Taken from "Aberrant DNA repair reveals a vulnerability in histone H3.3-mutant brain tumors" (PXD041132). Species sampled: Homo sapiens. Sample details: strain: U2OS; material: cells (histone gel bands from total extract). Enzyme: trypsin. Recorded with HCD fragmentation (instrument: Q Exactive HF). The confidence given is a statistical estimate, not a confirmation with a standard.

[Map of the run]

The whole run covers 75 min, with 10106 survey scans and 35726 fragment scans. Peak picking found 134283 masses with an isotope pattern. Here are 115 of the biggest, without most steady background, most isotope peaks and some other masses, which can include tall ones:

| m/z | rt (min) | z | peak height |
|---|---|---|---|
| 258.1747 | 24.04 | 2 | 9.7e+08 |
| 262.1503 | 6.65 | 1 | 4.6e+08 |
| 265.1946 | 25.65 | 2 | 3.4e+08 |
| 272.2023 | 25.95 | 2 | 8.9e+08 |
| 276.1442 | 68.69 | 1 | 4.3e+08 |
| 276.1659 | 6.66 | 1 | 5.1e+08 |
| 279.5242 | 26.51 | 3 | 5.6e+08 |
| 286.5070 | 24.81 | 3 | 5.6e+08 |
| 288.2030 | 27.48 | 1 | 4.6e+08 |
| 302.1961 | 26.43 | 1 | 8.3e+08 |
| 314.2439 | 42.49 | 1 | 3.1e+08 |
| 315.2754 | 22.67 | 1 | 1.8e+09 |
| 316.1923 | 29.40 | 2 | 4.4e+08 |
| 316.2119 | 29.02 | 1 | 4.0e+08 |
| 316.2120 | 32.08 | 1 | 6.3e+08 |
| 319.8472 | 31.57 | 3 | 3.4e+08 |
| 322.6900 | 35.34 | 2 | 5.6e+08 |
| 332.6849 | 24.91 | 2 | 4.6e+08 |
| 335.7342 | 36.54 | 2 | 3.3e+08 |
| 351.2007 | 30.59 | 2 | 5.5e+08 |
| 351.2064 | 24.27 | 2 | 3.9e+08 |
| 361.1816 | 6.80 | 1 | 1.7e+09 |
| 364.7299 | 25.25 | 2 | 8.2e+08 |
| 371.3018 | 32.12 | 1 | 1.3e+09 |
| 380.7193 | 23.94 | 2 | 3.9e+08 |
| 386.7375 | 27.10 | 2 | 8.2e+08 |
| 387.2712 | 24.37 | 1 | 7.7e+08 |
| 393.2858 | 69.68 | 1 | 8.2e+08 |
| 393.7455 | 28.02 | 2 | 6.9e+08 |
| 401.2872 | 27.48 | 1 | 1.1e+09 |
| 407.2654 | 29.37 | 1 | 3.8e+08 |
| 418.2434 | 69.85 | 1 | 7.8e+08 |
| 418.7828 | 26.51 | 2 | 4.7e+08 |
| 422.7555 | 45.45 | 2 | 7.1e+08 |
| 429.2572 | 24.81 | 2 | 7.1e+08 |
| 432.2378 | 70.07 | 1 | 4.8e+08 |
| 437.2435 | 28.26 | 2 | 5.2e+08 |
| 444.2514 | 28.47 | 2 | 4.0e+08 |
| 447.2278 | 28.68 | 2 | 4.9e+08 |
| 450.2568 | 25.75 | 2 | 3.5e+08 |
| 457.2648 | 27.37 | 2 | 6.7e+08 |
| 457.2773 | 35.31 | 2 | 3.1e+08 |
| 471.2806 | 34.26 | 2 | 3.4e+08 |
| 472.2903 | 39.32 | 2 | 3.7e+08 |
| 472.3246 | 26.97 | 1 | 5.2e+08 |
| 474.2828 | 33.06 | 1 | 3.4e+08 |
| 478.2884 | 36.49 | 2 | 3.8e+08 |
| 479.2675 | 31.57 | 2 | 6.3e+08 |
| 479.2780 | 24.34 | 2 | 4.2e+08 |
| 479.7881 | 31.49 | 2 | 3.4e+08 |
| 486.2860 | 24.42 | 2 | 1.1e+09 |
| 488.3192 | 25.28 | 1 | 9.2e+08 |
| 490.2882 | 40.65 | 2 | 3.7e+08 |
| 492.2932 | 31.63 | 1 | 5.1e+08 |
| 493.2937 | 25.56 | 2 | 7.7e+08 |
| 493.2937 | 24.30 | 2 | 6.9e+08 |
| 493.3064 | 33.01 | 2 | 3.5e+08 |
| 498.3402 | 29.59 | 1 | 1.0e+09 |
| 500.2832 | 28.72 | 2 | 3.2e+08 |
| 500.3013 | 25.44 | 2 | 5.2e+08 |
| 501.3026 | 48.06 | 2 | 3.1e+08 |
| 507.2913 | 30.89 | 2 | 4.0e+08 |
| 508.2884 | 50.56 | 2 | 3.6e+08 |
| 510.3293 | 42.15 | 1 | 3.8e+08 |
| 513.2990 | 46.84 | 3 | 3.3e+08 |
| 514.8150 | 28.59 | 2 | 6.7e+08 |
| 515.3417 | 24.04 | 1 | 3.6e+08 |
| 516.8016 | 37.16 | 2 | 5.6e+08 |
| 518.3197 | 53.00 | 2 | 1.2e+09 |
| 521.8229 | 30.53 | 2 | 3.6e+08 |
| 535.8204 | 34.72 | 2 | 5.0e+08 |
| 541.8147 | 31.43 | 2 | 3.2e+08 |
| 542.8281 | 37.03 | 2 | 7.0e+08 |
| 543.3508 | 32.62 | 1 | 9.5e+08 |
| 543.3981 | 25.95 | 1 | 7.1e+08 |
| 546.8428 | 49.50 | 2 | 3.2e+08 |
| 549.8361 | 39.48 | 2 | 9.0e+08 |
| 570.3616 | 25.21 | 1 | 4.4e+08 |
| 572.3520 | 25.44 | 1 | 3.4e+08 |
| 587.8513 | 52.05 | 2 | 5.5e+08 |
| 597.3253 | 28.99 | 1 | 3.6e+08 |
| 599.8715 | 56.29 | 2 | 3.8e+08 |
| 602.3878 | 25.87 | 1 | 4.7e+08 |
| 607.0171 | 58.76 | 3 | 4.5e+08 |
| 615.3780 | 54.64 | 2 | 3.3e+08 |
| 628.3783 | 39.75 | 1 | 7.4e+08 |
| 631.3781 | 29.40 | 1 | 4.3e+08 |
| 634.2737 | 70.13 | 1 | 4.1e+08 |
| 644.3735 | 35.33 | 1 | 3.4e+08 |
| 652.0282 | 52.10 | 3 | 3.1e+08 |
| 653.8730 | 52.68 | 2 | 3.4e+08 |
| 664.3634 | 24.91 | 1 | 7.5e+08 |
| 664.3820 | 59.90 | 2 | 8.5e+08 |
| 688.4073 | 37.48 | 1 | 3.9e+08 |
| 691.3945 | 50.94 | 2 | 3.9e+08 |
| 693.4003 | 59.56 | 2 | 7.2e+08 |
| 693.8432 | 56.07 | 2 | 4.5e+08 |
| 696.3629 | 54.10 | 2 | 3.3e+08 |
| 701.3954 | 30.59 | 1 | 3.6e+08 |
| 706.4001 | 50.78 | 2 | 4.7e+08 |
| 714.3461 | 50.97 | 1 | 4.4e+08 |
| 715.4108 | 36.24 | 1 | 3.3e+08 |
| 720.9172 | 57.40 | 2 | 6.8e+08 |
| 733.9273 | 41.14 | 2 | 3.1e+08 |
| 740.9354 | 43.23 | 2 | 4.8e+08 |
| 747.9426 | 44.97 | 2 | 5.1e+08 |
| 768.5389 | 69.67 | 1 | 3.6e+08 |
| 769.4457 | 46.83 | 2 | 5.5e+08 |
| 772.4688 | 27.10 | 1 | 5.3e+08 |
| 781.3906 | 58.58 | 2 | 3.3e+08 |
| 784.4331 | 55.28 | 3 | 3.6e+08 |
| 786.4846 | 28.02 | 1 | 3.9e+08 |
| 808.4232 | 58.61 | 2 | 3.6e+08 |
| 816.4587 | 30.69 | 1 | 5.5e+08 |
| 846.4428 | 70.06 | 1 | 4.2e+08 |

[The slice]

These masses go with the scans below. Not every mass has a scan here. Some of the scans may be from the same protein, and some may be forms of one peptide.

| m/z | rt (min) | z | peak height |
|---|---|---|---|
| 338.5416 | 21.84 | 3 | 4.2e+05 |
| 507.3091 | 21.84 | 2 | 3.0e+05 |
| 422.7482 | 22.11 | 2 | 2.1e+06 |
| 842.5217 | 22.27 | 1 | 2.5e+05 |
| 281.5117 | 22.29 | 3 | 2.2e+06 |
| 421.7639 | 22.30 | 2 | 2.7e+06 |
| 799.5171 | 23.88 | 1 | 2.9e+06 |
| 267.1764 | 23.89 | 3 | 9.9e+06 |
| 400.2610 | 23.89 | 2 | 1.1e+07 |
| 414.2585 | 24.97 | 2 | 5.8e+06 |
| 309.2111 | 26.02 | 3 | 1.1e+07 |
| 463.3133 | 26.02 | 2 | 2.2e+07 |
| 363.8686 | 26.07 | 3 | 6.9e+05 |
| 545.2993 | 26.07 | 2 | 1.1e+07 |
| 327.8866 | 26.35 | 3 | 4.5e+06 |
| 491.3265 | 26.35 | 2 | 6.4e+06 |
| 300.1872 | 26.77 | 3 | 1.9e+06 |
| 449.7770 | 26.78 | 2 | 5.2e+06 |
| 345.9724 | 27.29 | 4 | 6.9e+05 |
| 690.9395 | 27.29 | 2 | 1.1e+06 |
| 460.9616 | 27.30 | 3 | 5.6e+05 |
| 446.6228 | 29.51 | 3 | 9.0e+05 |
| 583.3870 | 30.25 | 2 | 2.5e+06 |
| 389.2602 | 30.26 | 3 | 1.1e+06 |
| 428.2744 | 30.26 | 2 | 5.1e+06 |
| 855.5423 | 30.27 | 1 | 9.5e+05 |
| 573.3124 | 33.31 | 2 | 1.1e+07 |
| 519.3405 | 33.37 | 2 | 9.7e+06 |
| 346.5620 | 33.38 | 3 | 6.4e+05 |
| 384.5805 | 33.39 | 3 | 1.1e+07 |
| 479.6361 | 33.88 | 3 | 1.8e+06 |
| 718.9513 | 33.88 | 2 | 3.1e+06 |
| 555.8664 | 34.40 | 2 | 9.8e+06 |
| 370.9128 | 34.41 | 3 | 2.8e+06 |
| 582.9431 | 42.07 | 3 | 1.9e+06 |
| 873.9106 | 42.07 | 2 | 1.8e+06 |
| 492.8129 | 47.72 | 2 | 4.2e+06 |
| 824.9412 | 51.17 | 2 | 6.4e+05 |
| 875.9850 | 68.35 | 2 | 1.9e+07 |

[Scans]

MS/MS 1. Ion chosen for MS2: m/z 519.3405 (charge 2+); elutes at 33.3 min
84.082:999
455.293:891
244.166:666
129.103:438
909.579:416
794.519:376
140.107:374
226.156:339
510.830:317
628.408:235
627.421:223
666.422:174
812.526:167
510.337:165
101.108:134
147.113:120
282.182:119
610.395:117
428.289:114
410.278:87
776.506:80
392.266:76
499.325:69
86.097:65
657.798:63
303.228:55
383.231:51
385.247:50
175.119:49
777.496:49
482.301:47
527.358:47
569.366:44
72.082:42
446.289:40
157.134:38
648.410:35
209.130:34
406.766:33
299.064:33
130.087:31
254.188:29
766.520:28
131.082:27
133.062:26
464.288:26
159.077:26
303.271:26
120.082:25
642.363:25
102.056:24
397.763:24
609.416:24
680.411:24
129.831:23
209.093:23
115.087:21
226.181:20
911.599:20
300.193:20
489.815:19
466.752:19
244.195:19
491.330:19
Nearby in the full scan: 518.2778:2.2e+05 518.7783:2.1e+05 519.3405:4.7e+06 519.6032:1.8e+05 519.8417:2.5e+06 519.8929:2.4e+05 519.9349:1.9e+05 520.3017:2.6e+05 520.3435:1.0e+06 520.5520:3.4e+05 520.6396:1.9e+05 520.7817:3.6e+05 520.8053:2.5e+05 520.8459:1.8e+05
Assigned peaks:
- 147.113: y1 +K
- 244.166: y2 +P
- 428.289: y3 +K(+56.03)
- 527.358: y4 +V
- 628.408: y5 +T
- 812.526: y6 +K(+56.03)
- 406.766: y6²⁺
- 909.579: y7 +P
- 455.293: y7²⁺
- 226.156: b2 +KP
- 410.278: b3 +K(+56.03)
- 610.395: b5 +TV
- 794.519: b6 +K(+56.03)
- 397.763: b6²⁺
- 446.289: b7²⁺ +P
- 129.103: y1-H2O
- 130.087: y1-NH3
- 209.130: b2-NH3
- 392.266: b3-H2O
- 776.506: b6-H2O
- 777.496: b6-NH3
- 101.108: a1
- 766.520: a6
- 510.337: precursor-H2O²⁺
- 510.830: precursor-NH3²⁺
- 254.188: int PK(+56.03)-CO
- 282.182: int PK(+56.03)
- 383.231: int PK(+56.03)T
- 385.247: int K(+56.03)TV
- 482.301: int PK(+56.03)TV
- 569.366: int K(+56.03)TVK(+56.03)
- 666.422: int PK(+56.03)TVK(+56.03)
- 72.082: imm(V)
- 84.082: imm(K-NH3)
Candidates, best first:
1. KPK(+56.03)TVK(+56.03)PK (very likely, 90%)

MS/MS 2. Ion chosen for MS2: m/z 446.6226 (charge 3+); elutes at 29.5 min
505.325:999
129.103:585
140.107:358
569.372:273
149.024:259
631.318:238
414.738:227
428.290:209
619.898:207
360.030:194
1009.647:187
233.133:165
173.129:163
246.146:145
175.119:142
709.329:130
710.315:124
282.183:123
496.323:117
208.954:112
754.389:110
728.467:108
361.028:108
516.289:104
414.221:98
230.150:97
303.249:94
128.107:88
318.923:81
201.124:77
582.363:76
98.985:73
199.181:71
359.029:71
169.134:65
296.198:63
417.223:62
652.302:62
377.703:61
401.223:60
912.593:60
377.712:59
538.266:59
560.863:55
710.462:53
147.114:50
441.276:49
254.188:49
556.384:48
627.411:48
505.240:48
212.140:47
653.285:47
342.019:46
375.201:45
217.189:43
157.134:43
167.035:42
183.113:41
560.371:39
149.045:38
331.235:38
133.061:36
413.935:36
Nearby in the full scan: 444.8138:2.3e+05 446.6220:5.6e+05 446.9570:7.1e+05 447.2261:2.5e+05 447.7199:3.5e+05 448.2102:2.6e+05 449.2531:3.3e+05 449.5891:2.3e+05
Assigned peaks:
- 147.114: y1 +K
- 331.235: y2 +K(+56.03)
- 428.290: y3 +P
- 556.384: y4 +K
- 728.467: y6 +TA
- 912.593: y7 +K(+56.03)
- 1009.647: y8 +P
- 505.325: y8²⁺
- 569.372: y9²⁺ +K
- 619.898: y10²⁺ +T
- 201.124: b2 +VT
- 129.103: y1-H2O
- 710.462: y6-H2O
- 496.323: y8-H2O²⁺
- 560.371: y9-H2O²⁺
- 560.863: y9-NH3²⁺
- 183.113: b2-H2O
- 173.129: a2
- 582.363: int PK(+56.03)TAK
Candidates, best first:
1. VTKPK(+56.03)TAKPK(+56.03)K (very likely, 90%)

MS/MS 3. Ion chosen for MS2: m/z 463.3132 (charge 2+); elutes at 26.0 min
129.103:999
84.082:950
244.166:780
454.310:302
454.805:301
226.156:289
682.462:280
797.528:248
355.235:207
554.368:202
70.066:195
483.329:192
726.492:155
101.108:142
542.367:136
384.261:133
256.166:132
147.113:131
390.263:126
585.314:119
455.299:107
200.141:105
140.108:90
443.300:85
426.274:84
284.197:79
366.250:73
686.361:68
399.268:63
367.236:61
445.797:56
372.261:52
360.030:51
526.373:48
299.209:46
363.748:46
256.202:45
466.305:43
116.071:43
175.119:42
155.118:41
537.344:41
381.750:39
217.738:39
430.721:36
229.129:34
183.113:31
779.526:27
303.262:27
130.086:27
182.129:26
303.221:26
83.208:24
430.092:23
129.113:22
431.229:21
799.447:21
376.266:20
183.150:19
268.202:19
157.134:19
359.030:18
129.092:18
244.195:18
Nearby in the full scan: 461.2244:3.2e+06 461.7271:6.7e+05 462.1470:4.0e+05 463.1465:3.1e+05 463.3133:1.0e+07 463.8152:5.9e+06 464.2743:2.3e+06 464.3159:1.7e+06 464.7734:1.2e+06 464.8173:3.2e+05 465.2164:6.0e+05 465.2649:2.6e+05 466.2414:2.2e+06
Against scan 1, this peptide measures about 112.05 Da lighter. Shared peaks include scan 1's b2, y1 and y2. Moved by the same mass, divided by the ion's charge: scan 1's b6 to 682.462, b7²⁺ to 390.263, y7 to 797.528, y7²⁺ to 399.268.
Assigned peaks:
- 147.113: y1 +K
- 244.166: y2 +P
- 372.261: y3 +K
- 797.528: y7
- 399.268: y7²⁺
- 226.156: b2 +KP
- 455.299: b4 +KT
- 554.368: b5 +V
- 682.462: b6 +K
- 390.263: b7²⁺ +P
- 129.103: y1-H2O
- 130.086: y1-NH3
- 355.235: y3-NH3
- 537.344: b5-NH3
- 381.750: b7-NH3²⁺
- 101.108: a1
- 526.373: a5
- 454.310: precursor-H2O²⁺
- 454.805: precursor-NH3²⁺
- 426.274: int PKTV
- 70.066: imm(P)
- 84.082: imm(K-NH3)
Candidates, best first:
1. KPKTVKPK (near certain, 98%)

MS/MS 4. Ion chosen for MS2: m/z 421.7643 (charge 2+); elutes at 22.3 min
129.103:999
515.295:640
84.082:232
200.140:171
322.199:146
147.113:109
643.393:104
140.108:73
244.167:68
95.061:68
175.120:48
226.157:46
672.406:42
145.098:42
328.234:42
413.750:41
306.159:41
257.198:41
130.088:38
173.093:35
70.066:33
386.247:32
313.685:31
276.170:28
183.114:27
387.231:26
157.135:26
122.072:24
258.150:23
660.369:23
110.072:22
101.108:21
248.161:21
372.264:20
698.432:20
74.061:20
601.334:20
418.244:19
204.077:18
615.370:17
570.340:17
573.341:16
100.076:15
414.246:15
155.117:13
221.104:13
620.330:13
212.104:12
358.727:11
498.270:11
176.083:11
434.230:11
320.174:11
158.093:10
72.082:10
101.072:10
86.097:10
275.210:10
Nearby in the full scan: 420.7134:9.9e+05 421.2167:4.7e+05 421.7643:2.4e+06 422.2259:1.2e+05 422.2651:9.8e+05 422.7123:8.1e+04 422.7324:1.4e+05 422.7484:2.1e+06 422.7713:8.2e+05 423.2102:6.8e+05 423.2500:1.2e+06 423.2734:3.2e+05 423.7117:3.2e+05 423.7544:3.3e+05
Assigned peaks:
- 175.120: y1 +R
- 276.170: y2 +T
- 418.244: y4 +AA
- 515.295: y5 +P
- 258.150: y5²⁺
- 643.393: y6 +K
- 322.199: y6²⁺
- 386.247: y7²⁺ +K
- 200.140: b2 +AK
- 328.234: b3 +K
- 158.093: y1-NH3
- 498.270: y5-NH3
- 313.685: y6-NH3²⁺
- 183.114: b2-NH3
- 70.066: imm(P)
- 74.061: imm(T)
- 84.082: imm(K-NH3)
- 101.108: imm(K)
Candidates, best first:
1. AKKPAATR (near certain, 98%)

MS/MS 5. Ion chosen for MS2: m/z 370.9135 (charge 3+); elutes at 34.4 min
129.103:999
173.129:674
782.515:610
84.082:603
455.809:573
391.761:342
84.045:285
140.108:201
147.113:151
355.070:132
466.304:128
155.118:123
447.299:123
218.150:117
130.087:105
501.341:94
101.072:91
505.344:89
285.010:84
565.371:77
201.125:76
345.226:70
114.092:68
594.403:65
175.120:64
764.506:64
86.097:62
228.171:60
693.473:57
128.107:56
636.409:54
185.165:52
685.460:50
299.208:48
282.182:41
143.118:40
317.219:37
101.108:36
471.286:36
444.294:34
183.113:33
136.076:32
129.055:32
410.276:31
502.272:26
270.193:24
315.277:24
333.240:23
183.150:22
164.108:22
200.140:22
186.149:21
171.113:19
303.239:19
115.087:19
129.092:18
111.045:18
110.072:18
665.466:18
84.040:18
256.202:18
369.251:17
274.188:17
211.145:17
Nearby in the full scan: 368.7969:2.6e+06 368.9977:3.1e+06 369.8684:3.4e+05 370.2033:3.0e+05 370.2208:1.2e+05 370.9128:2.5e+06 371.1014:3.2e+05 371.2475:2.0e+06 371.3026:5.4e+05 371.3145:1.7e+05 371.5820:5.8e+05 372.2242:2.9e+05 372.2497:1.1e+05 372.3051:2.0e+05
Assigned peaks:
- 147.113: y1 +K
- 218.150: y2 +A
- 317.219: y3 +V
- 501.341: y4 +K(+56.03)
- 685.460: y5 +K(+56.03)
- 782.515: y6 +P
- 391.761: y6²⁺
- 455.809: y7²⁺ +K
- 505.344: y8²⁺ +V
- 201.125: b2 +TV
- 447.299: b7²⁺
- 129.103: y1-H2O
- 130.087: y1-NH3
- 200.140: y2-H2O
- 299.208: y3-H2O
- 183.113: b2-H2O
- 173.129: a2
- 143.118: int VA-CO
- 171.113: int VA
- 228.171: int VK
- 282.182: int PK(+56.03)
- 369.251: int K(+56.03)K(+56.03)
- 410.276: int KPK(+56.03)
- 466.304: int PK(+56.03)K(+56.03)
- 565.371: int PK(+56.03)K(+56.03)V
- 594.403: int KPK(+56.03)K(+56.03)
- 636.409: int PK(+56.03)K(+56.03)VA
- 84.082: imm(K-NH3)
- 101.108: imm(K)
Candidates, best first:
1. TVKPK(+56.03)K(+56.03)VAK (very likely, 85%)

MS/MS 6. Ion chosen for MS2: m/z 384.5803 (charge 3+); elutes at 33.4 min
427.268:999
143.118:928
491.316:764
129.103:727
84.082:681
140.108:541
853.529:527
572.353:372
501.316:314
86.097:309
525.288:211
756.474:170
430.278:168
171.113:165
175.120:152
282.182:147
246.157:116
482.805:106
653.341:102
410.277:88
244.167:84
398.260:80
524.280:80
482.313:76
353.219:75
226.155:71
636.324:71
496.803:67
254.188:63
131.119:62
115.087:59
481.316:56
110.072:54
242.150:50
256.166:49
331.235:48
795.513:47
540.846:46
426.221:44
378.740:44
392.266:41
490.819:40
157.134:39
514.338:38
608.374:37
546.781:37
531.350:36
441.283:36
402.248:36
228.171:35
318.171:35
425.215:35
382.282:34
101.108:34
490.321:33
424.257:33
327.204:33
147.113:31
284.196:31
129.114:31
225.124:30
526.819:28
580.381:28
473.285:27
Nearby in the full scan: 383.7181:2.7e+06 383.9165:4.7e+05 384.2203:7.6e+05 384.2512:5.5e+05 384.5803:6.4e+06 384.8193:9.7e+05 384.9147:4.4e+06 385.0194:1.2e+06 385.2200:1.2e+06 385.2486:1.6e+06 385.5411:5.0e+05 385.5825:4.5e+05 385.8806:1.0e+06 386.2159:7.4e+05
Assigned peaks:
- 175.120: y1 +R
- 246.157: y2 +A
- 430.278: y3 +K(+56.03)
- 501.316: y4 +A
- 572.353: y5 +A
- 756.474: y6 +K(+56.03)
- 378.740: y6²⁺
- 853.529: y7 +P
- 427.268: y7²⁺
- 491.316: y8²⁺ +K
- 540.846: y9²⁺ +V
- 171.113: b2 +AV
- 580.381: b5 +KPK(+56.03)
- 482.805: y8-NH3²⁺
- 282.182: b3-NH3
- 353.219: b7-NH3²⁺
- 143.118: a2
- 226.155: int KP
- 228.171: int VK
- 256.166: int K(+56.03)A
- 327.204: int K(+56.03)AA
- 410.277: int KPK(+56.03)
- 424.257: int PK(+56.03)AA
- 481.316: int KPK(+56.03)A
- 608.374: int PK(+56.03)AAK(+56.03)
- 84.082: imm(K-NH3)
- 101.108: imm(K)
- 129.114: imm(R)
Candidates, best first:
1. AVKPK(+56.03)AAK(+56.03)AR (very likely, 90%)

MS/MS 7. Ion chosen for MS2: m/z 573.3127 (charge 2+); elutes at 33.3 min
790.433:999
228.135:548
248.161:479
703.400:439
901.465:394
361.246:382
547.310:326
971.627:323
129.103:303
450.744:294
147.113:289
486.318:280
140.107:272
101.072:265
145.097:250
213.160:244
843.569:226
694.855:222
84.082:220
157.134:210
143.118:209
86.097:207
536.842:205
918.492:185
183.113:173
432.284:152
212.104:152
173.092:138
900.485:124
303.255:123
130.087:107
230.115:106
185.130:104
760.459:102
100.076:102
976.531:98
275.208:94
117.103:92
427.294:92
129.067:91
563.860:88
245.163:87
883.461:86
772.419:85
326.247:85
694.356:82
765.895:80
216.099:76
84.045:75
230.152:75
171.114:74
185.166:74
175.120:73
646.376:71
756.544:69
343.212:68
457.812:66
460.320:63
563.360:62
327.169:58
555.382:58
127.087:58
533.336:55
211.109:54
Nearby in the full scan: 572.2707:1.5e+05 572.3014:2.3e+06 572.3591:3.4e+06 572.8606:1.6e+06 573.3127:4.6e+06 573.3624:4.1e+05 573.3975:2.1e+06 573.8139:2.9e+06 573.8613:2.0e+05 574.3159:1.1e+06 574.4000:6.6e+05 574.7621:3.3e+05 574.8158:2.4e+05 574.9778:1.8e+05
Assigned peaks:
- 147.113: y1 +K
- 248.161: y2 +T
- 432.284: y3 +K(+56.03)
- 547.310: y4 +D
- 646.376: y5 +V
- 703.400: y6 +G
- 790.433: y7 +S
- 918.492: y8 +Q
- 129.067: b2 +GA
- 228.135: b3 +V
- 129.103: y1-H2O
- 130.087: y1-NH3
- 230.152: y2-H2O
- 772.419: y7-H2O
- 900.485: y8-H2O
- 901.465: y8-NH3
- 450.744: y8-H2O²⁺
- 101.072: a2
- 143.118: int AV-CO
- 171.114: int AV
- 216.099: int QS
- 84.045: imm(Q-NH3)
- 84.082: imm(K-NH3)
Candidates, best first:
1. GAVQSGVDK(+56.03)TK (very likely, 90%)

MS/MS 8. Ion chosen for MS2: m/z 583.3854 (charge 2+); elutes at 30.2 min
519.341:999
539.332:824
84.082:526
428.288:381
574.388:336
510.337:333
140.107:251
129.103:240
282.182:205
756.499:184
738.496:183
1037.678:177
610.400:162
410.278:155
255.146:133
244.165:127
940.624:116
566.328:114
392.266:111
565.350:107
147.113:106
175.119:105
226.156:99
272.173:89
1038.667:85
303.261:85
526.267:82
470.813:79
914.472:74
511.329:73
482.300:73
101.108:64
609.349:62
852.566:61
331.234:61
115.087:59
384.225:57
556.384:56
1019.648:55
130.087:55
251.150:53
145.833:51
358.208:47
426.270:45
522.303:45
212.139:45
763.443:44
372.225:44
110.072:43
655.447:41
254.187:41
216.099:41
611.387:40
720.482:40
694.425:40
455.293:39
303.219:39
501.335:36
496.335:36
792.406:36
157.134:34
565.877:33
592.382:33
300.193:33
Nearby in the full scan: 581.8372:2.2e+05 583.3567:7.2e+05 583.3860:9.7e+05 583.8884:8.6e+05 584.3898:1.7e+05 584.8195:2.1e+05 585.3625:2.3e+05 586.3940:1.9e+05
Compared with scan 1, the neutral mass is about 128.09 Da heavier. Shared peaks include that scan's b2, b3, b5 and y1. Moved by the same mass, divided by the ion's charge: scan 1's b7²⁺ to 510.337 (b8²⁺ here), y3 to 556.384 (y4 here), y4 to 655.447 (y5 here), y5 to 756.499 (y6 here), y6 to 940.624 (y7 here).
Assigned peaks:
- 147.113: y1 +K
- 331.234: y2 +K(+56.03)
- 428.288: y3 +P
- 556.384: y4 +K
- 655.447: y5 +V
- 756.499: y6 +T
- 940.624: y7 +K(+56.03)
- 470.813: y7²⁺
- 1037.678: y8 +P
- 519.341: y8²⁺
- 226.156: b2 +KP
- 410.278: b3 +K(+56.03)
- 511.329: b4 +T
- 610.400: b5 +V
- 738.496: b6 +K
- 510.337: b8²⁺ +PK(+56.03)
- 129.103: y1-H2O
- 130.087: y1-NH3
- 392.266: b3-H2O
- 592.382: b5-H2O
- 720.482: b6-H2O
- 501.335: b8-H2O²⁺
- 101.108: a1
- 574.388: precursor-H2O²⁺
- 254.187: int PK(+56.03)-CO
- 282.182: int PK(+56.03)
- 426.270: int TVKP
- 482.300: int PK(+56.03)TV
- 84.082: imm(K-NH3)
Candidates, best first:
1. KPK(+56.03)TVKPK(+56.03)K (very likely, 90%)

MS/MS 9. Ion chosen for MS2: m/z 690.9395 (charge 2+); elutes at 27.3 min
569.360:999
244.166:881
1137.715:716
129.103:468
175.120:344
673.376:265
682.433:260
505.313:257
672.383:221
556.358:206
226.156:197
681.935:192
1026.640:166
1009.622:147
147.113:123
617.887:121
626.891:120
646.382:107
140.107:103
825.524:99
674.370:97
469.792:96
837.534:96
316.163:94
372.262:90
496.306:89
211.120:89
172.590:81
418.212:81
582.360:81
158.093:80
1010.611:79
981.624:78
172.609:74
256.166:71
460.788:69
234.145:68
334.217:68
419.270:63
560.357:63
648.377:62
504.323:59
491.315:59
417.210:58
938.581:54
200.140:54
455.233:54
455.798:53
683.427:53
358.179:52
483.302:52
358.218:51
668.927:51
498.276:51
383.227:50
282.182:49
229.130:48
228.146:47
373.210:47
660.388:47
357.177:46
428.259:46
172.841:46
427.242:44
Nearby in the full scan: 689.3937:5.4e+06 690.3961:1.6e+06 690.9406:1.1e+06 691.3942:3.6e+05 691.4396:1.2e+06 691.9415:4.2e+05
Assigned peaks:
- 147.113: y1 +K
- 244.166: y2 +P
- 372.262: y3 +K
- 825.524: y7
- 228.146: b2 +AR
- 428.259: b4 +VT
- 556.358: b5 +K
- 837.534: b7 +PK(+56.03)
- 419.270: b7²⁺
- 938.581: b8 +T
- 469.792: b8²⁺
- 1009.622: b9 +A
- 505.313: b9²⁺
- 1137.715: b10 +K
- 569.360: b10²⁺
- 617.887: b11²⁺ +P
- 129.103: y1-H2O
- 226.156: y2-H2O
- 211.120: b2-NH3
- 460.788: b8-H2O²⁺
- 496.306: b9-H2O²⁺
- 560.357: b10-H2O²⁺
- 981.624: a9
- 681.935: precursor-H2O²⁺
- 682.433: precursor-NH3²⁺
- 200.140: int AK
- 282.182: int PK(+56.03)
- 383.227: int PK(+56.03)T
- 582.360: int PK(+56.03)TAK
Candidates, best first:
1. ARVTKPK(+56.03)TAKPK (very likely, 90%)

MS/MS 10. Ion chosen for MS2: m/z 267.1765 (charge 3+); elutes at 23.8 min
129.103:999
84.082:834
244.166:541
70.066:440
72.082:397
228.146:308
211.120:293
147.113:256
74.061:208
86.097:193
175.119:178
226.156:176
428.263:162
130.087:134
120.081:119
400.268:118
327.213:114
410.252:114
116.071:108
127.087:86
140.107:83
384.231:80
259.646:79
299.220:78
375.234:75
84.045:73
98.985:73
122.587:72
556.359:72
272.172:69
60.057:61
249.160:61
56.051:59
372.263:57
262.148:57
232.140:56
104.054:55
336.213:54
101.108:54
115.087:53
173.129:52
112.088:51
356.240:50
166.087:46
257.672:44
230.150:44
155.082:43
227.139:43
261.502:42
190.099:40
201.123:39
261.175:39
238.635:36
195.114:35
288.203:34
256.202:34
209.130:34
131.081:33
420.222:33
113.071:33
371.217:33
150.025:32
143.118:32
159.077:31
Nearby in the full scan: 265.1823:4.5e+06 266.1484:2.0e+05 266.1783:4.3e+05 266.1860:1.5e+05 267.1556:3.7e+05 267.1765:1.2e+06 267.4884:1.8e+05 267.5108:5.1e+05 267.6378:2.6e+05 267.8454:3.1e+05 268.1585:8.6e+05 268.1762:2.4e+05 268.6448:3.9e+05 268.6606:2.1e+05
Against scan 9, the neutral mass is about 581.36 Da lighter. The peaks in common include scan 9's b2, b4, b5, y1, y2 and y3.
Assigned peaks:
- 147.113: y1 +K
- 74.061: y1²⁺
- 244.166: y2 +P
- 122.587: y2²⁺
- 372.263: y3 +K
- 228.146: b2 +AR
- 327.213: b3 +V
- 428.263: b4 +T
- 556.359: b5 +K
- 129.103: y1-H2O
- 130.087: y1-NH3
- 226.156: y2-H2O
- 227.139: y2-NH3
- 211.120: b2-NH3
- 410.252: b4-H2O
- 299.220: a3
- 400.268: a4
- 261.175: precursor-H2O³⁺
- 261.502: precursor-NH3³⁺
- 173.129: int VT-CO
- 201.123: int VT
- 230.150: int TK
- 70.066: imm(P)
- 72.082: imm(V)
- 84.082: imm(K-NH3)
- 101.108: imm(K)
- 112.088: imm(R-NH3)
Candidates, best first:
1. ARVTKPK (near certain, 99%)

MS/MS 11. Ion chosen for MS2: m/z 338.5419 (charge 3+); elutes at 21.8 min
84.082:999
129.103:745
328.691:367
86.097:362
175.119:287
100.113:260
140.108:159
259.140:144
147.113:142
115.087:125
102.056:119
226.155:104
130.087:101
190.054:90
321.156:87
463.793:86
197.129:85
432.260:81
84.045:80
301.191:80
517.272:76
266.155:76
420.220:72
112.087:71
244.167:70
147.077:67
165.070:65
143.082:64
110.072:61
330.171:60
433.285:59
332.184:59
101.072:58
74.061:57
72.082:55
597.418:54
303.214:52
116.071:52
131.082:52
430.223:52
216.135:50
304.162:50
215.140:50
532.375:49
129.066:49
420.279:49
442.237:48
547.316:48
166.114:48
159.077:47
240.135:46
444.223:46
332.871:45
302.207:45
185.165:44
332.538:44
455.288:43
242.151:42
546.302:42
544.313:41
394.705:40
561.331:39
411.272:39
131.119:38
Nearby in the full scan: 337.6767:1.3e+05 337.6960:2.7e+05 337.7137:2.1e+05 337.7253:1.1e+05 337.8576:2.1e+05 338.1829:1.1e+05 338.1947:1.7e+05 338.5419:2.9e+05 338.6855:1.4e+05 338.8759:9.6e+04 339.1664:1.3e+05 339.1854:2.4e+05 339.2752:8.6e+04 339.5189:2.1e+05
Assigned peaks:
- 147.113: y1 +K
- 74.061: y1²⁺
- 244.167: y2 +P
- 597.418: y5 +PKK
- 420.279: y7²⁺ +KN
- 463.793: y8²⁺ +S
- 129.103: y1-H2O
- 130.087: y1-NH3
- 226.155: y2-H2O
- 455.288: y8-NH3²⁺
- 143.082: b3-H2O²⁺
- 147.077: a2
- 332.538: precursor-H2O³⁺
- 332.871: precursor-NH3³⁺
- 84.082: imm(K-NH3)
Candidates, best first:
1. SSKNPKKPK (very likely, 90%)

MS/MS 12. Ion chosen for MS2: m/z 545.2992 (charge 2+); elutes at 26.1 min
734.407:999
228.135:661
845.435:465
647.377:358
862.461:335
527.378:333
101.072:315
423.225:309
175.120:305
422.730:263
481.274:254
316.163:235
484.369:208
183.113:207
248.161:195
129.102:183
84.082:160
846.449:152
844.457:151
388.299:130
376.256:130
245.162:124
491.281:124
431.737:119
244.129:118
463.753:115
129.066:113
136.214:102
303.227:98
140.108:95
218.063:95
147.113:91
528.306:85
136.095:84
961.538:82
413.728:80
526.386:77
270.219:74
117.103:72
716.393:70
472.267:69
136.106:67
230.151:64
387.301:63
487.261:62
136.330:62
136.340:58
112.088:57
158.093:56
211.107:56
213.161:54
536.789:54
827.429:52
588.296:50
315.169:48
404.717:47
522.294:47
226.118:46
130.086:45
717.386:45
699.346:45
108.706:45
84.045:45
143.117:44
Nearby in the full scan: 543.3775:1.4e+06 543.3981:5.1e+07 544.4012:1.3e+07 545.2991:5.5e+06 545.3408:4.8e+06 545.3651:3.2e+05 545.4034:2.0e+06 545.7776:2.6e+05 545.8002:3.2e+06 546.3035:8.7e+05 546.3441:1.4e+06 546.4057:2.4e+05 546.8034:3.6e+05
Relative to scan 7, this peptide measures about 56.03 Da lighter. Recurring here: that scan's b2, b3, y1 and y2. Shifted by that mass: that scan's y3 to 376.256, y4 to 491.281, y6 to 647.377, y7 to 734.407, y8 to 862.461.
Assigned peaks:
- 147.113: y1 +K
- 248.161: y2 +T
- 376.256: y3 +K
- 491.281: y4 +D
- 647.377: y6 +GV
- 734.407: y7 +S
- 862.461: y8 +Q
- 431.737: y8²⁺
- 961.538: y9 +V
- 481.274: y9²⁺
- 129.066: b2 +GA
- 228.135: b3 +V
- 129.102: y1-H2O
- 130.086: y1-NH3
- 230.151: y2-H2O
- 716.393: y7-H2O
- 717.386: y7-NH3
- 844.457: y8-H2O
- 845.435: y8-NH3
- 422.730: y8-H2O²⁺
- 423.225: y8-NH3²⁺
- 472.267: y9-H2O²⁺
- 101.072: a2
- 536.789: precursor-NH3²⁺
- 244.129: int DK
- 315.169: int VQS
- 84.045: imm(Q-NH3)
- 84.082: imm(K-NH3)
Candidates, best first:
1. GAVQSGVDKTK (near certain, 99%)

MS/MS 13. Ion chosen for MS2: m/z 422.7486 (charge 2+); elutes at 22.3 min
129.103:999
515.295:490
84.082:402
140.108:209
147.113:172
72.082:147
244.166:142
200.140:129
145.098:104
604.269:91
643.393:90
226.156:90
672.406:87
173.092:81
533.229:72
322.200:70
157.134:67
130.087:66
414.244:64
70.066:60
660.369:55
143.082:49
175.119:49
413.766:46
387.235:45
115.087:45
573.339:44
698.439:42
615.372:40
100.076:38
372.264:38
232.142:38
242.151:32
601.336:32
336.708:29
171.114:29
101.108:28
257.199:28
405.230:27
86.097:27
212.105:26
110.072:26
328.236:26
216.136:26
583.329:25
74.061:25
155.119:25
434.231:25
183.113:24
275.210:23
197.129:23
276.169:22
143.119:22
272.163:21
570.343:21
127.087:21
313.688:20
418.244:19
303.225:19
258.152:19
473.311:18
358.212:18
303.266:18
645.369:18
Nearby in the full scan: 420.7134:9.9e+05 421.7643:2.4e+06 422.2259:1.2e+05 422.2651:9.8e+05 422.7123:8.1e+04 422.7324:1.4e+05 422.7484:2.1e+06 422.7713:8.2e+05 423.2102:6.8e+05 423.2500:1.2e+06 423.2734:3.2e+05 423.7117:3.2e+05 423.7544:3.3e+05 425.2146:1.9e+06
Assigned peaks:
- 147.113: y1 +K
- 244.166: y2 +P
- 358.212: y3 +N
- 573.339: y5 +SK
- 660.369: y6 +S
- 272.163: b2 +K(+56.03)S
- 601.336: b5 +SKN
- 129.103: y1-H2O
- 130.087: y1-NH3
- 226.156: y2-H2O
- 583.329: b5-H2O
- 157.134: a1
- 414.244: precursor-NH3²⁺
- 70.066: imm(P)
- 84.082: imm(K-NH3)
- 101.108: imm(K)
Candidates, best first:
1. K(+56.03)SSKNPK (toss-up, 40%)
2. ATGAATPKK (long shot, 35%)
Another sequence also explains some of the peaks.

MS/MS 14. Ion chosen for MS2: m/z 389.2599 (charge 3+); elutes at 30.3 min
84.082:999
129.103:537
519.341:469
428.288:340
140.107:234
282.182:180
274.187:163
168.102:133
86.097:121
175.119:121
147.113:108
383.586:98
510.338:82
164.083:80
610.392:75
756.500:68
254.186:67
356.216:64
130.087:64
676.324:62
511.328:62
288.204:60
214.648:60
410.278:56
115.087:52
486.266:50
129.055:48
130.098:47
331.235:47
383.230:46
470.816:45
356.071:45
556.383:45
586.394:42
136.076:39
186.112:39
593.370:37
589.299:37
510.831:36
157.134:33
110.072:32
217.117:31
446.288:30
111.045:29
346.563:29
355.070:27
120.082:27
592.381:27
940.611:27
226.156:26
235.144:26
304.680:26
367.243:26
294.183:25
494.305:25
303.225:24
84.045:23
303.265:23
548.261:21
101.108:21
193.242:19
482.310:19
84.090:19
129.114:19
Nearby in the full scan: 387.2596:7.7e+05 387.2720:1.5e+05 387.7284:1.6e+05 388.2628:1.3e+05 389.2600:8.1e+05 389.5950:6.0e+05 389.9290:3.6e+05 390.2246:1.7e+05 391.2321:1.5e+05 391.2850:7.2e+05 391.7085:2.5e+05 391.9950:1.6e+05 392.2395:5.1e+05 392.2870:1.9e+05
Same neutral mass as scan 8, at another charge and at about the same time. The peaks in common include that scan's b8²⁺, y1, y2, y3, y4, y6, y7²⁺ and y8²⁺.
Assigned peaks:
- 147.113: y1 +K
- 331.235: y2 +K(+56.03)
- 428.288: y3 +P
- 214.648: y3²⁺
- 556.383: y4 +K
- 756.500: y6 +TV
- 470.816: y7²⁺ +K(+56.03)
- 519.341: y8²⁺ +P
- 346.563: y8³⁺
- 226.156: b2 +KP
- 410.278: b3 +K(+56.03)
- 511.328: b4 +T
- 610.392: b5 +V
- 510.338: b8²⁺ +KPK(+56.03)
- 129.103: y1-H2O
- 130.087: y1-NH3
- 510.831: y8-NH3²⁺
- 592.381: b5-H2O
- 593.370: b5-NH3
- 101.108: a1
- 383.586: precursor-NH3³⁺
- 383.230: int PK(+56.03)T
- 84.082: imm(K-NH3)
Candidates, best first:
1. KPK(+56.03)TVKPK(+56.03)K (very likely, 90%)

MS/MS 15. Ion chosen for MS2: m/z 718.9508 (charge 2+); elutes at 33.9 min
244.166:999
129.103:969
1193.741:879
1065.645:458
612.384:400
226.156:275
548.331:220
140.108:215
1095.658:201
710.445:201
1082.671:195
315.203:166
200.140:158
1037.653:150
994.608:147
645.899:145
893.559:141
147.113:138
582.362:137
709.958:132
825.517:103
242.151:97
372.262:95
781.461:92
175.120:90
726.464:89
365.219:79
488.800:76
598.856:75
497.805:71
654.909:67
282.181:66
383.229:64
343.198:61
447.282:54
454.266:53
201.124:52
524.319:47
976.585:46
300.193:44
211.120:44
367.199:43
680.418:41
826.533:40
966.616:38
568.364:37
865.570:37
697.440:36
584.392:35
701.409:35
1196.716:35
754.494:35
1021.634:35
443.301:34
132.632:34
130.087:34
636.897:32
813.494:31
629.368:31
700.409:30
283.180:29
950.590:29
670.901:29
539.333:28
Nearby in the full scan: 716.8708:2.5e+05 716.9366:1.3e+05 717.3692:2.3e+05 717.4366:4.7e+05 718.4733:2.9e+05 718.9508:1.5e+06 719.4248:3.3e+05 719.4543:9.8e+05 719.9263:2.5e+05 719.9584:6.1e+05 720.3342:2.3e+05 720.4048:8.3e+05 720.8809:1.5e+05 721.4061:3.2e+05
Against scan 9, the neutral mass is about 56.02 Da heavier. Shared peaks include scan 9's y1, y2, y3 and y7. Shifted by that mass, divided by the ion's charge: that scan's b5 to 612.384, b7 to 893.559, b7²⁺ to 447.282, b8 to 994.608, b8²⁺ to 497.805.
Assigned peaks:
- 147.113: y1 +K
- 244.166: y2 +P
- 372.262: y3 +K
- 443.301: y4 +A
- 825.517: y7 +PK(+56.03)T
- 612.384: b5
- 893.559: b7 +PK(+56.03)
- 447.282: b7²⁺
- 994.608: b8 +T
- 497.805: b8²⁺
- 1065.645: b9 +A
- 1193.741: b10 +K
- 645.899: b11²⁺ +P
- 129.103: y1-H2O
- 130.087: y1-NH3
- 226.156: y2-H2O
- 211.120: b2-NH3
- 488.800: b8-H2O²⁺
- 524.319: b9-H2O²⁺
- 636.897: b11-H2O²⁺
- 584.392: a5
- 865.570: a7
- 966.616: a8
- 1037.653: a9
- 710.445: precursor-NH3²⁺
- 200.140: int AK
- 201.124: int VT
- 282.181: int K(+56.03)P
- 365.219: int TK(+56.03)P-H2O
- 383.229: int TK(+56.03)P
- 454.266: int PK(+56.03)TA
- 582.362: int PK(+56.03)TAK
Candidates, best first:
1. ARVTK(+56.03)PK(+56.03)TAKPK (very likely, 90%)

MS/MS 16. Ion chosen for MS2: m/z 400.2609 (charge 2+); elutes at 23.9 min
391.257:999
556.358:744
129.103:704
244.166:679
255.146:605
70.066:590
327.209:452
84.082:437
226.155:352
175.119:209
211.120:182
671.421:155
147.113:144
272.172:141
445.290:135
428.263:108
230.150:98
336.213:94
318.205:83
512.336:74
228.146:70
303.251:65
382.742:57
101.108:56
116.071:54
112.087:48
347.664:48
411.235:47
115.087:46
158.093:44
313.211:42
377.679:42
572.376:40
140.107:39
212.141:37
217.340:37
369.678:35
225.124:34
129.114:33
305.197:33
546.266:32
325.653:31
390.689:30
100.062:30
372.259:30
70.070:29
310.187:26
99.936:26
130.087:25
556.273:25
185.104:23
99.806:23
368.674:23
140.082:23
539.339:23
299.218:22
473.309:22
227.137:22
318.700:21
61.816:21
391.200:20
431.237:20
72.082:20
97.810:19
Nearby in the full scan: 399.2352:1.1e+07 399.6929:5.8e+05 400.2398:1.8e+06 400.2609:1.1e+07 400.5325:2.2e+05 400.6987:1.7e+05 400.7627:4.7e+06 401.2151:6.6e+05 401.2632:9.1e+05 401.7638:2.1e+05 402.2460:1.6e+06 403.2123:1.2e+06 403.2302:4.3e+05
Same neutral mass as scan 10, at another charge and at about the same time. The peaks in common include scan 10's b2, b3, b4, b5, y1, y2 and y3.
Assigned peaks:
- 147.113: y1 +K
- 244.166: y2 +P
- 372.259: y3 +K
- 473.309: y4 +T
- 572.376: y5 +V
- 228.146: b2 +AR
- 327.209: b3 +V
- 428.263: b4 +T
- 556.358: b5 +K
- 129.103: y1-H2O
- 130.087: y1-NH3
- 226.155: y2-H2O
- 227.137: y2-NH3
- 211.120: b2-NH3
- 310.187: b3-NH3
- 411.235: b4-NH3
- 539.339: b5-NH3
- 318.205: b6-H2O²⁺
- 318.700: b6-NH3²⁺
- 299.218: a3
- 391.257: precursor-H2O²⁺
- 212.141: int TK-H2O
- 230.150: int TK
- 70.066: imm(P)
- 72.082: imm(V)
- 84.082: imm(K-NH3)
- 101.108: imm(K)
- 112.087: imm(R-NH3)
- 129.114: imm(R)
Candidates, best first:
1. ARVTKPK (very likely, 95%)

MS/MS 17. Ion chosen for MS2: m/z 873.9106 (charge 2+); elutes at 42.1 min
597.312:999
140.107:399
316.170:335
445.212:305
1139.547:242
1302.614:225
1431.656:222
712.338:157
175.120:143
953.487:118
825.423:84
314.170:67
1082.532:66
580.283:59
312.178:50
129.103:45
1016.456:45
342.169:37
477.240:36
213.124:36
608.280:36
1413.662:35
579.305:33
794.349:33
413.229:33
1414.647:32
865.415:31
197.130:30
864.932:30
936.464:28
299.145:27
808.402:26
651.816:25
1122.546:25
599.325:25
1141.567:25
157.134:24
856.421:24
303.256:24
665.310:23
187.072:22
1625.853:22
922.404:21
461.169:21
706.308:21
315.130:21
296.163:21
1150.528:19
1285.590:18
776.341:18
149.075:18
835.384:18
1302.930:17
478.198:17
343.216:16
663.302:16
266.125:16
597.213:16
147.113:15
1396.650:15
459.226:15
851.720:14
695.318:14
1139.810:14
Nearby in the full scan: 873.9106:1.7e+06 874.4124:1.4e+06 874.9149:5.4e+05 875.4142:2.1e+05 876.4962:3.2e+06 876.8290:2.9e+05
Assigned peaks:
- 175.120: y1 +R
- 312.178: y2 +H
- 413.229: y3 +T
- 597.312: y5 +PS
- 712.338: y6 +D
- 825.423: y7 +I
- 953.487: y8 +Q
- 477.240: y8²⁺
- 1082.532: y9 +E
- 1139.547: y10 +G
- 1302.614: y11 +Y
- 651.816: y11²⁺
- 1431.656: y12 +E
- 808.402: y13²⁺ +K(+56.03)
- 316.170: b2 +MK(+56.03)
- 445.212: b3 +E
- 608.280: b4 +Y
- 794.349: b6 +GE
- 922.404: b7 +Q
- 1150.528: b9 +ID
- 579.305: y5-H2O
- 580.283: y5-NH3
- 695.318: y6-NH3
- 936.464: y8-NH3
- 1285.590: y11-NH3
- 1413.662: y12-H2O
- 1414.647: y12-NH3
- 299.145: b2-NH3
- 776.341: b6-H2O
- 187.072: int GE
- 296.163: int K(+56.03)E-H2O
- 314.170: int K(+56.03)E
- 315.130: int GEQ
- 478.198: int YGEQ
Candidates, best first:
1. MK(+56.03)EYGEQIDPSTHR (very likely, 90%)

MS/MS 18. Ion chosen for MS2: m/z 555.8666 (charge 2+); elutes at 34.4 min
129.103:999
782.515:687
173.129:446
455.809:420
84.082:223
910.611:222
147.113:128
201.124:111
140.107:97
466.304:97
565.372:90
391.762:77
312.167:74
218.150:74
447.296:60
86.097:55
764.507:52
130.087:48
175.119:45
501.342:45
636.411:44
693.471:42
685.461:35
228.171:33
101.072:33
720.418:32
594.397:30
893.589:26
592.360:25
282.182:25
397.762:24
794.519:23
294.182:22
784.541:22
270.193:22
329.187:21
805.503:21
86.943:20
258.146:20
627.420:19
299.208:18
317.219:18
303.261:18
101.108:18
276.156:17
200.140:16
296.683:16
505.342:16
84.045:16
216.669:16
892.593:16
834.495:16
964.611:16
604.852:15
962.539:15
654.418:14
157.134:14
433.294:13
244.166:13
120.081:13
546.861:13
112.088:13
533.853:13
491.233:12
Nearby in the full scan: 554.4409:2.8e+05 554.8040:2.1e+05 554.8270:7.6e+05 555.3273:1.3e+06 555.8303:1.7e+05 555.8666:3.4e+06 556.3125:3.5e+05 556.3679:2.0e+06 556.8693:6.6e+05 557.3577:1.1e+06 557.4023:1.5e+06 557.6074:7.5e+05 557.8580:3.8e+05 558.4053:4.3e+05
Same neutral mass as scan 5, at another charge and at about the same time. Recurring here: that scan's y2, y3, y4, y5, y6, y6²⁺, y7²⁺ and y8²⁺.
Assigned peaks:
- 147.113: y1 +K
- 218.150: y2 +A
- 317.219: y3 +V
- 501.342: y4 +K(+56.03)
- 685.461: y5 +K(+56.03)
- 782.515: y6 +P
- 391.762: y6²⁺
- 910.611: y7 +K
- 455.809: y7²⁺
- 505.342: y8²⁺ +V
- 201.124: b2 +TV
- 794.519: b6
- 397.762: b6²⁺
- 893.589: b7 +V
- 447.296: b7²⁺
- 129.103: y1-H2O
- 130.087: y1-NH3
- 200.140: y2-H2O
- 299.208: y3-H2O
- 173.129: a2
- 546.861: precursor-H2O²⁺
- 228.171: int VK
- 282.182: int PK(+56.03)
- 466.304: int PK(+56.03)K(+56.03)
- 565.372: int PK(+56.03)K(+56.03)V
- 594.397: int KPK(+56.03)K(+56.03)
- 636.411: int PK(+56.03)K(+56.03)VA
- 84.082: imm(K-NH3)
- 101.108: imm(K)
Candidates, best first:
1. TVKPK(+56.03)K(+56.03)VAK (very likely, 90%)

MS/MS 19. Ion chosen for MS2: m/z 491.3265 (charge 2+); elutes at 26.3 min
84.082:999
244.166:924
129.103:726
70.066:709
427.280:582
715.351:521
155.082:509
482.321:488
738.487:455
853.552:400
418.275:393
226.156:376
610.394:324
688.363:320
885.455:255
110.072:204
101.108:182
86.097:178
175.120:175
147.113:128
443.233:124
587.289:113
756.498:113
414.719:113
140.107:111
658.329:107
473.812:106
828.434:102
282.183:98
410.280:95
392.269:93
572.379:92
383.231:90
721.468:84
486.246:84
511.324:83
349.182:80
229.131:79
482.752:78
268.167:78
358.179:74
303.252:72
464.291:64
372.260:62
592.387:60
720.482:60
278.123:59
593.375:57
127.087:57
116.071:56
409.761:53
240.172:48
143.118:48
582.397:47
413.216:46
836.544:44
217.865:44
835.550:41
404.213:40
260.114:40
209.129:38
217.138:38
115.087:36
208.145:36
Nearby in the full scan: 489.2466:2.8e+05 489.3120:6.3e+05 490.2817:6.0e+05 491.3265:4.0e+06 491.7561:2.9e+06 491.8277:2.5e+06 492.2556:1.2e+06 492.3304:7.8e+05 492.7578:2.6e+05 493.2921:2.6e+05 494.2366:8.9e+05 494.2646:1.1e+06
Compared with scan 1, the neutral mass is about 56.03 Da lighter. The peaks in common include scan 1's b2, b3, b5, y1 and y2. Shifted by that mass, divided by the ion's charge: scan 1's b6 to 738.487, b7²⁺ to 418.275, y3 to 372.260, y5 to 572.379, y6 to 756.498.
Assigned peaks:
- 147.113: y1 +K
- 244.166: y2 +P
- 372.260: y3 +K
- 572.379: y5 +TV
- 756.498: y6 +K(+56.03)
- 853.552: y7 +P
- 427.280: y7²⁺
- 226.156: b2 +KP
- 410.280: b3 +K(+56.03)
- 511.324: b4 +T
- 610.394: b5 +V
- 738.487: b6 +K
- 835.550: b7 +P
- 418.275: b7²⁺
- 129.103: y1-H2O
- 208.145: b2-H2O
- 209.129: b2-NH3
- 392.269: b3-H2O
- 592.387: b5-H2O
- 720.482: b6-H2O
- 721.468: b6-NH3
- 409.761: b7-NH3²⁺
- 101.108: a1
- 582.397: a5
- 482.321: precursor-H2O²⁺
- 282.183: int PK(+56.03)
- 383.231: int PK(+56.03)T
- 70.066: imm(P)
- 84.082: imm(K-NH3)
Candidates, best first:
1. KPK(+56.03)TVKPK (very likely, 90%)

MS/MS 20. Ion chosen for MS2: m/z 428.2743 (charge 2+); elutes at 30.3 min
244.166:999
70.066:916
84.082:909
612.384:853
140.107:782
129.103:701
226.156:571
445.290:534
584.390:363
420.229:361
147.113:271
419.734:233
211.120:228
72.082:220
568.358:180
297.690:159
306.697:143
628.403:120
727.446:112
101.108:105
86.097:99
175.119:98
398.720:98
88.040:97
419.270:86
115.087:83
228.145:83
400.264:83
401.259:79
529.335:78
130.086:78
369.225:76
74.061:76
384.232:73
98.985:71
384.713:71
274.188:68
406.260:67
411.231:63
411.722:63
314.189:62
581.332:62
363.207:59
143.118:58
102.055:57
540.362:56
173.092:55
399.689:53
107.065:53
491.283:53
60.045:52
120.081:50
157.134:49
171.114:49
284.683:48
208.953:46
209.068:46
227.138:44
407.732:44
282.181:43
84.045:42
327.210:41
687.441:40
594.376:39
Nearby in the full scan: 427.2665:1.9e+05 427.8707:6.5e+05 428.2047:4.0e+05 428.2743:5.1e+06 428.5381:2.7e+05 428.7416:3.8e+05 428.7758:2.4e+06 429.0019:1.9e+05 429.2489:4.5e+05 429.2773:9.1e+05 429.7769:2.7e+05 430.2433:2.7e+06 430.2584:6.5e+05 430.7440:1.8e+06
Relative to scan 10, the neutral mass is about 56.03 Da heavier. The peaks in common include scan 10's b2, y1 and y2. Moved by the same mass: that scan's b5 to 612.384.
Assigned peaks:
- 147.113: y1 +K
- 244.166: y2 +P
- 529.335: y4 +TK(+56.03)
- 628.403: y5 +V
- 228.145: b2 +AR
- 612.384: b5 +VTK(+56.03)
- 306.697: b5²⁺
- 129.103: y1-H2O
- 130.086: y1-NH3
- 226.156: y2-H2O
- 227.138: y2-NH3
- 211.120: b2-NH3
- 594.376: b5-H2O
- 297.690: b5-H2O²⁺
- 584.390: a5
- 419.270: precursor-H2O²⁺
- 70.066: imm(P)
- 72.082: imm(V)
- 74.061: imm(T)
- 84.082: imm(K-NH3)
- 101.108: imm(K)
Candidates, best first:
1. ARVTK(+56.03)PK (very likely, 90%)

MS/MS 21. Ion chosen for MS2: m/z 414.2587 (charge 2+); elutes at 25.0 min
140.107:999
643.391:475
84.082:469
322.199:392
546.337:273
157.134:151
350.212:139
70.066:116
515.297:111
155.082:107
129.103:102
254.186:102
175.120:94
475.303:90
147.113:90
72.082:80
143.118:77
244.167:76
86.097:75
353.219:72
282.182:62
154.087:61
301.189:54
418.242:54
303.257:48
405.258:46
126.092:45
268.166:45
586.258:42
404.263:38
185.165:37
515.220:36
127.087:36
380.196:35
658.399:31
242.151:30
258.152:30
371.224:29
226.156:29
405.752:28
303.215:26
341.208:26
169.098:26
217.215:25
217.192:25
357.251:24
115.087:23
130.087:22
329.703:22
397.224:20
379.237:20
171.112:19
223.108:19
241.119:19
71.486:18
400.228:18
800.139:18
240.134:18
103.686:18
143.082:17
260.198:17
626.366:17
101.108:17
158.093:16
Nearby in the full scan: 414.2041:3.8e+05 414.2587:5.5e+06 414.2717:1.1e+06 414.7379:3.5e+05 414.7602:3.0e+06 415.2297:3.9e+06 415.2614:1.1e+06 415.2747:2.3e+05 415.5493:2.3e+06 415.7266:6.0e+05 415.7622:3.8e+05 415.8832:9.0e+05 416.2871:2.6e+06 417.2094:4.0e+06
Assigned peaks:
- 147.113: y1 +K
- 303.215: y2 +R
- 404.263: y3 +T
- 475.303: y4 +A
- 546.337: y5 +A
- 643.391: y6 +P
- 322.199: y6²⁺
- 282.182: b2 +K(+56.03)P
- 353.219: b3 +A
- 341.208: b6²⁺ +ATR
- 129.103: y1-H2O
- 130.087: y1-NH3
- 626.366: y6-NH3
- 157.134: a1
- 254.186: a2
- 405.258: precursor-H2O²⁺
- 240.134: int PAA
- 70.066: imm(P)
- 84.082: imm(K-NH3)
- 101.108: imm(K)
Candidates, best first:
1. K(+56.03)PAATRK (likely, 75%)
2. (+56.03)-KPAATRK (long shot, 10%)
The fragments leave the site open.

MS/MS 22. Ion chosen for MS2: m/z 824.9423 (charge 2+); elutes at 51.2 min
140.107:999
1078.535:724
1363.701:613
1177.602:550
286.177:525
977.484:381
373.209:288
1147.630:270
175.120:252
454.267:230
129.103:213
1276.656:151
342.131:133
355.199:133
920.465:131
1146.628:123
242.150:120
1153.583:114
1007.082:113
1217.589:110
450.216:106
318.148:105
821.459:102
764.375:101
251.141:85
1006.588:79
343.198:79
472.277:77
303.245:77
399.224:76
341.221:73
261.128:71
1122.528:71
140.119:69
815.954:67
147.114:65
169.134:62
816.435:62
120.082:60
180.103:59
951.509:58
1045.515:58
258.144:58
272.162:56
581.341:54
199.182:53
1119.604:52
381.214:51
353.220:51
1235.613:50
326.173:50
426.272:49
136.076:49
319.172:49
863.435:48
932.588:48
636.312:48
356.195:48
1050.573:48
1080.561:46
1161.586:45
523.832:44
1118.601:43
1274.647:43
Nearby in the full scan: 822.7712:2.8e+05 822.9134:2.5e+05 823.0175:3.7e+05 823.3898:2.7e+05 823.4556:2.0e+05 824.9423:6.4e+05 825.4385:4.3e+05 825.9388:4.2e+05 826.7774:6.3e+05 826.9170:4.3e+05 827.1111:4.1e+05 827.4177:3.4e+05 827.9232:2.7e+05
Assigned peaks:
- 175.120: y1 +R
- 319.172: y3 +GS
- 450.216: y4 +M
- 636.312: y6 +SV
- 764.375: y7 +Q
- 863.435: y8 +V
- 920.465: y9 +G
- 977.484: y10 +G
- 1078.535: y11 +T
- 1177.602: y12 +V
- 1363.701: y14 +SV
- 286.177: b2 +TK(+56.03)
- 373.209: b3 +S
- 472.277: b4 +V
- 355.199: b3-H2O
- 454.267: b4-H2O
- 816.435: precursor-NH3²⁺
- 258.144: int VTG
- 272.162: int K(+56.03)S
- 318.148: int SVM
Candidates, best first:
1. TK(+56.03)SVVTGGVQSVMGSR (very likely, 90%)

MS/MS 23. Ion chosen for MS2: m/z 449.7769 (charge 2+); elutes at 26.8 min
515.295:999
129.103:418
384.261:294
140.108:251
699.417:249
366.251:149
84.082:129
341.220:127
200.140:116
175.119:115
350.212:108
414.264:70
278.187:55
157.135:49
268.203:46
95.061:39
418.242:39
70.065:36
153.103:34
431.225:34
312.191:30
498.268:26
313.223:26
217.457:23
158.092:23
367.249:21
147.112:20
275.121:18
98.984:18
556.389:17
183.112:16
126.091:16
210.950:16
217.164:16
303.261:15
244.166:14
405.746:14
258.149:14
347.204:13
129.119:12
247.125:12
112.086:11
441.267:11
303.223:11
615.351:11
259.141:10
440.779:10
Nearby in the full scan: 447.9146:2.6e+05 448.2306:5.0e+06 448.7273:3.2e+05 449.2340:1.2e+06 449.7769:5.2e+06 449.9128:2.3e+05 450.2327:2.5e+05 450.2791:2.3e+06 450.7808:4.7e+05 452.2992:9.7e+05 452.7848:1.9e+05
Relative to scan 4, this peptide measures about 56.03 Da heavier. Shared peaks include scan 4's b2, y1, y4, y5 and y5²⁺. Moved by the same mass, divided by the ion's charge: scan 4's b3 to 384.261, y6 to 699.417, y6²⁺ to 350.212, y7²⁺ to 414.264.
Assigned peaks:
- 175.119: y1 +R
- 347.204: y3 +AT
- 418.242: y4 +A
- 515.295: y5 +P
- 258.149: y5²⁺
- 699.417: y6 +K(+56.03)
- 350.212: y6²⁺
- 414.264: y7²⁺ +K
- 200.140: b2 +AK
- 384.261: b3 +K(+56.03)
- 158.092: y1-NH3
- 259.141: y2-NH3
- 498.268: y5-NH3
- 405.746: y7-NH3²⁺
- 183.112: b2-NH3
- 366.251: b3-H2O
- 441.267: precursor-NH3²⁺
- 313.223: int KK(+56.03)
- 70.065: imm(P)
- 84.082: imm(K-NH3)
- 112.086: imm(R-NH3)
Candidates, best first:
1. AKK(+56.03)PAATR (very likely, 90%)

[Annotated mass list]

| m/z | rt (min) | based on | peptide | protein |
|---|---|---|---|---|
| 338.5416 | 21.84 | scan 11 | SSKNPKKPK | H1-1 |
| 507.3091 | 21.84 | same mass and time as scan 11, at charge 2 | SSKNPKKPK | H1-1 |
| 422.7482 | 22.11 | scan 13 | K(+56.03)SSKNPK (only a guess) | H1-1, if the peptide is right |
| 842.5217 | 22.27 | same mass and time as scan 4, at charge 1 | AKKPAATR | H1-1 |
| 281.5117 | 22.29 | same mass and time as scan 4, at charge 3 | AKKPAATR | H1-1 |
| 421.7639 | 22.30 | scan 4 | AKKPAATR | H1-1 |
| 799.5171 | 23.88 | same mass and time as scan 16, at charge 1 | ARVTKPK | H1-1 |
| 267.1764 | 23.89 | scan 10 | ARVTKPK | H1-1 |
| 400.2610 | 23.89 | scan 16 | ARVTKPK | H1-1 |
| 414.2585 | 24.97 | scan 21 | K(+56.03)PAATRK (site uncertain) | H1-1 (or a close relative) |
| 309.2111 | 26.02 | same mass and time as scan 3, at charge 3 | KPKTVKPK | H1-1 |
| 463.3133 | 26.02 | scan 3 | KPKTVKPK | H1-1 |
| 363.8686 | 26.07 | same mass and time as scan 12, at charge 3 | GAVQSGVDKTK | PLIN3 |
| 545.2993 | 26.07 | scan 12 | GAVQSGVDKTK | PLIN3 |
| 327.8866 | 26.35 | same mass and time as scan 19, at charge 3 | KPK(+56.03)TVKPK | H1-1 |
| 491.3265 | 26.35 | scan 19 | KPK(+56.03)TVKPK | H1-1 |
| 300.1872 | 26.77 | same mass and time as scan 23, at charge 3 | AKK(+56.03)PAATR | H1-1 |
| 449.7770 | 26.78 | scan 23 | AKK(+56.03)PAATR | H1-1 |
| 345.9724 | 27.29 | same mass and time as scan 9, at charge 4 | ARVTKPK(+56.03)TAKPK | H1-1 |
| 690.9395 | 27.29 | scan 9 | ARVTKPK(+56.03)TAKPK | H1-1 |
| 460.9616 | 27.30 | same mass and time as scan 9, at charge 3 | ARVTKPK(+56.03)TAKPK | H1-1 |
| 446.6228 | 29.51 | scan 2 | VTKPK(+56.03)TAKPK(+56.03)K | H1-1 |
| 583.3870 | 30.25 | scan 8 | KPK(+56.03)TVKPK(+56.03)K | H1-1 |
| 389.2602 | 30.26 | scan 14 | KPK(+56.03)TVKPK(+56.03)K | H1-1 |
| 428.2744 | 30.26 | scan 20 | ARVTK(+56.03)PK | H1-1 |
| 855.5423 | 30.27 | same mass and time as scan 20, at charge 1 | ARVTK(+56.03)PK | H1-1 |
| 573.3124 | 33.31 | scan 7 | GAVQSGVDK(+56.03)TK | PLIN3 |
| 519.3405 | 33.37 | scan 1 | KPK(+56.03)TVK(+56.03)PK | H1-1 |
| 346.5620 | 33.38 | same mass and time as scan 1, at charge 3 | KPK(+56.03)TVK(+56.03)PK | H1-1 |
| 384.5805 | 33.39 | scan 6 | AVKPK(+56.03)AAK(+56.03)AR | H1-1 |
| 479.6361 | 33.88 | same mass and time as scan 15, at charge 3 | ARVTK(+56.03)PK(+56.03)TAKPK | H1-1 |
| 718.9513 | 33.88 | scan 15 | ARVTK(+56.03)PK(+56.03)TAKPK | H1-1 |
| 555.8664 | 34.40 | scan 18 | TVKPK(+56.03)K(+56.03)VAK | H1-1 |
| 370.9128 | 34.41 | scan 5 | TVKPK(+56.03)K(+56.03)VAK | H1-1 |
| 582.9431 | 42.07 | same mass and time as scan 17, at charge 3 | MK(+56.03)EYGEQIDPSTHR | CNPY2 |
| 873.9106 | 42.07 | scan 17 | MK(+56.03)EYGEQIDPSTHR | CNPY2 |
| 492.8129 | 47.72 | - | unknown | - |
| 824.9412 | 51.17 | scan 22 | TK(+56.03)SVVTGGVQSVMGSR | PLIN3 |
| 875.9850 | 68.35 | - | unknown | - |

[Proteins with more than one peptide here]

- Scans 1, 2, 3, 4, 5, 6, 8, 9, 10, 11, 14, 15, 16, 18, 19, 20, 21 and 23: 10 peptides of Histone H1.1 (H1-1, Q02539). These scans cover residues 156-182 and 189-209 of its 215 residues. 1 of the peptides could also come from a close relative. Scan 13 may belong here too.
- Scans 7, 12 and 22: 2 peptides of Perilipin-3 (PLIN3, O60664). These scans cover residues 156-180 of its 434 residues.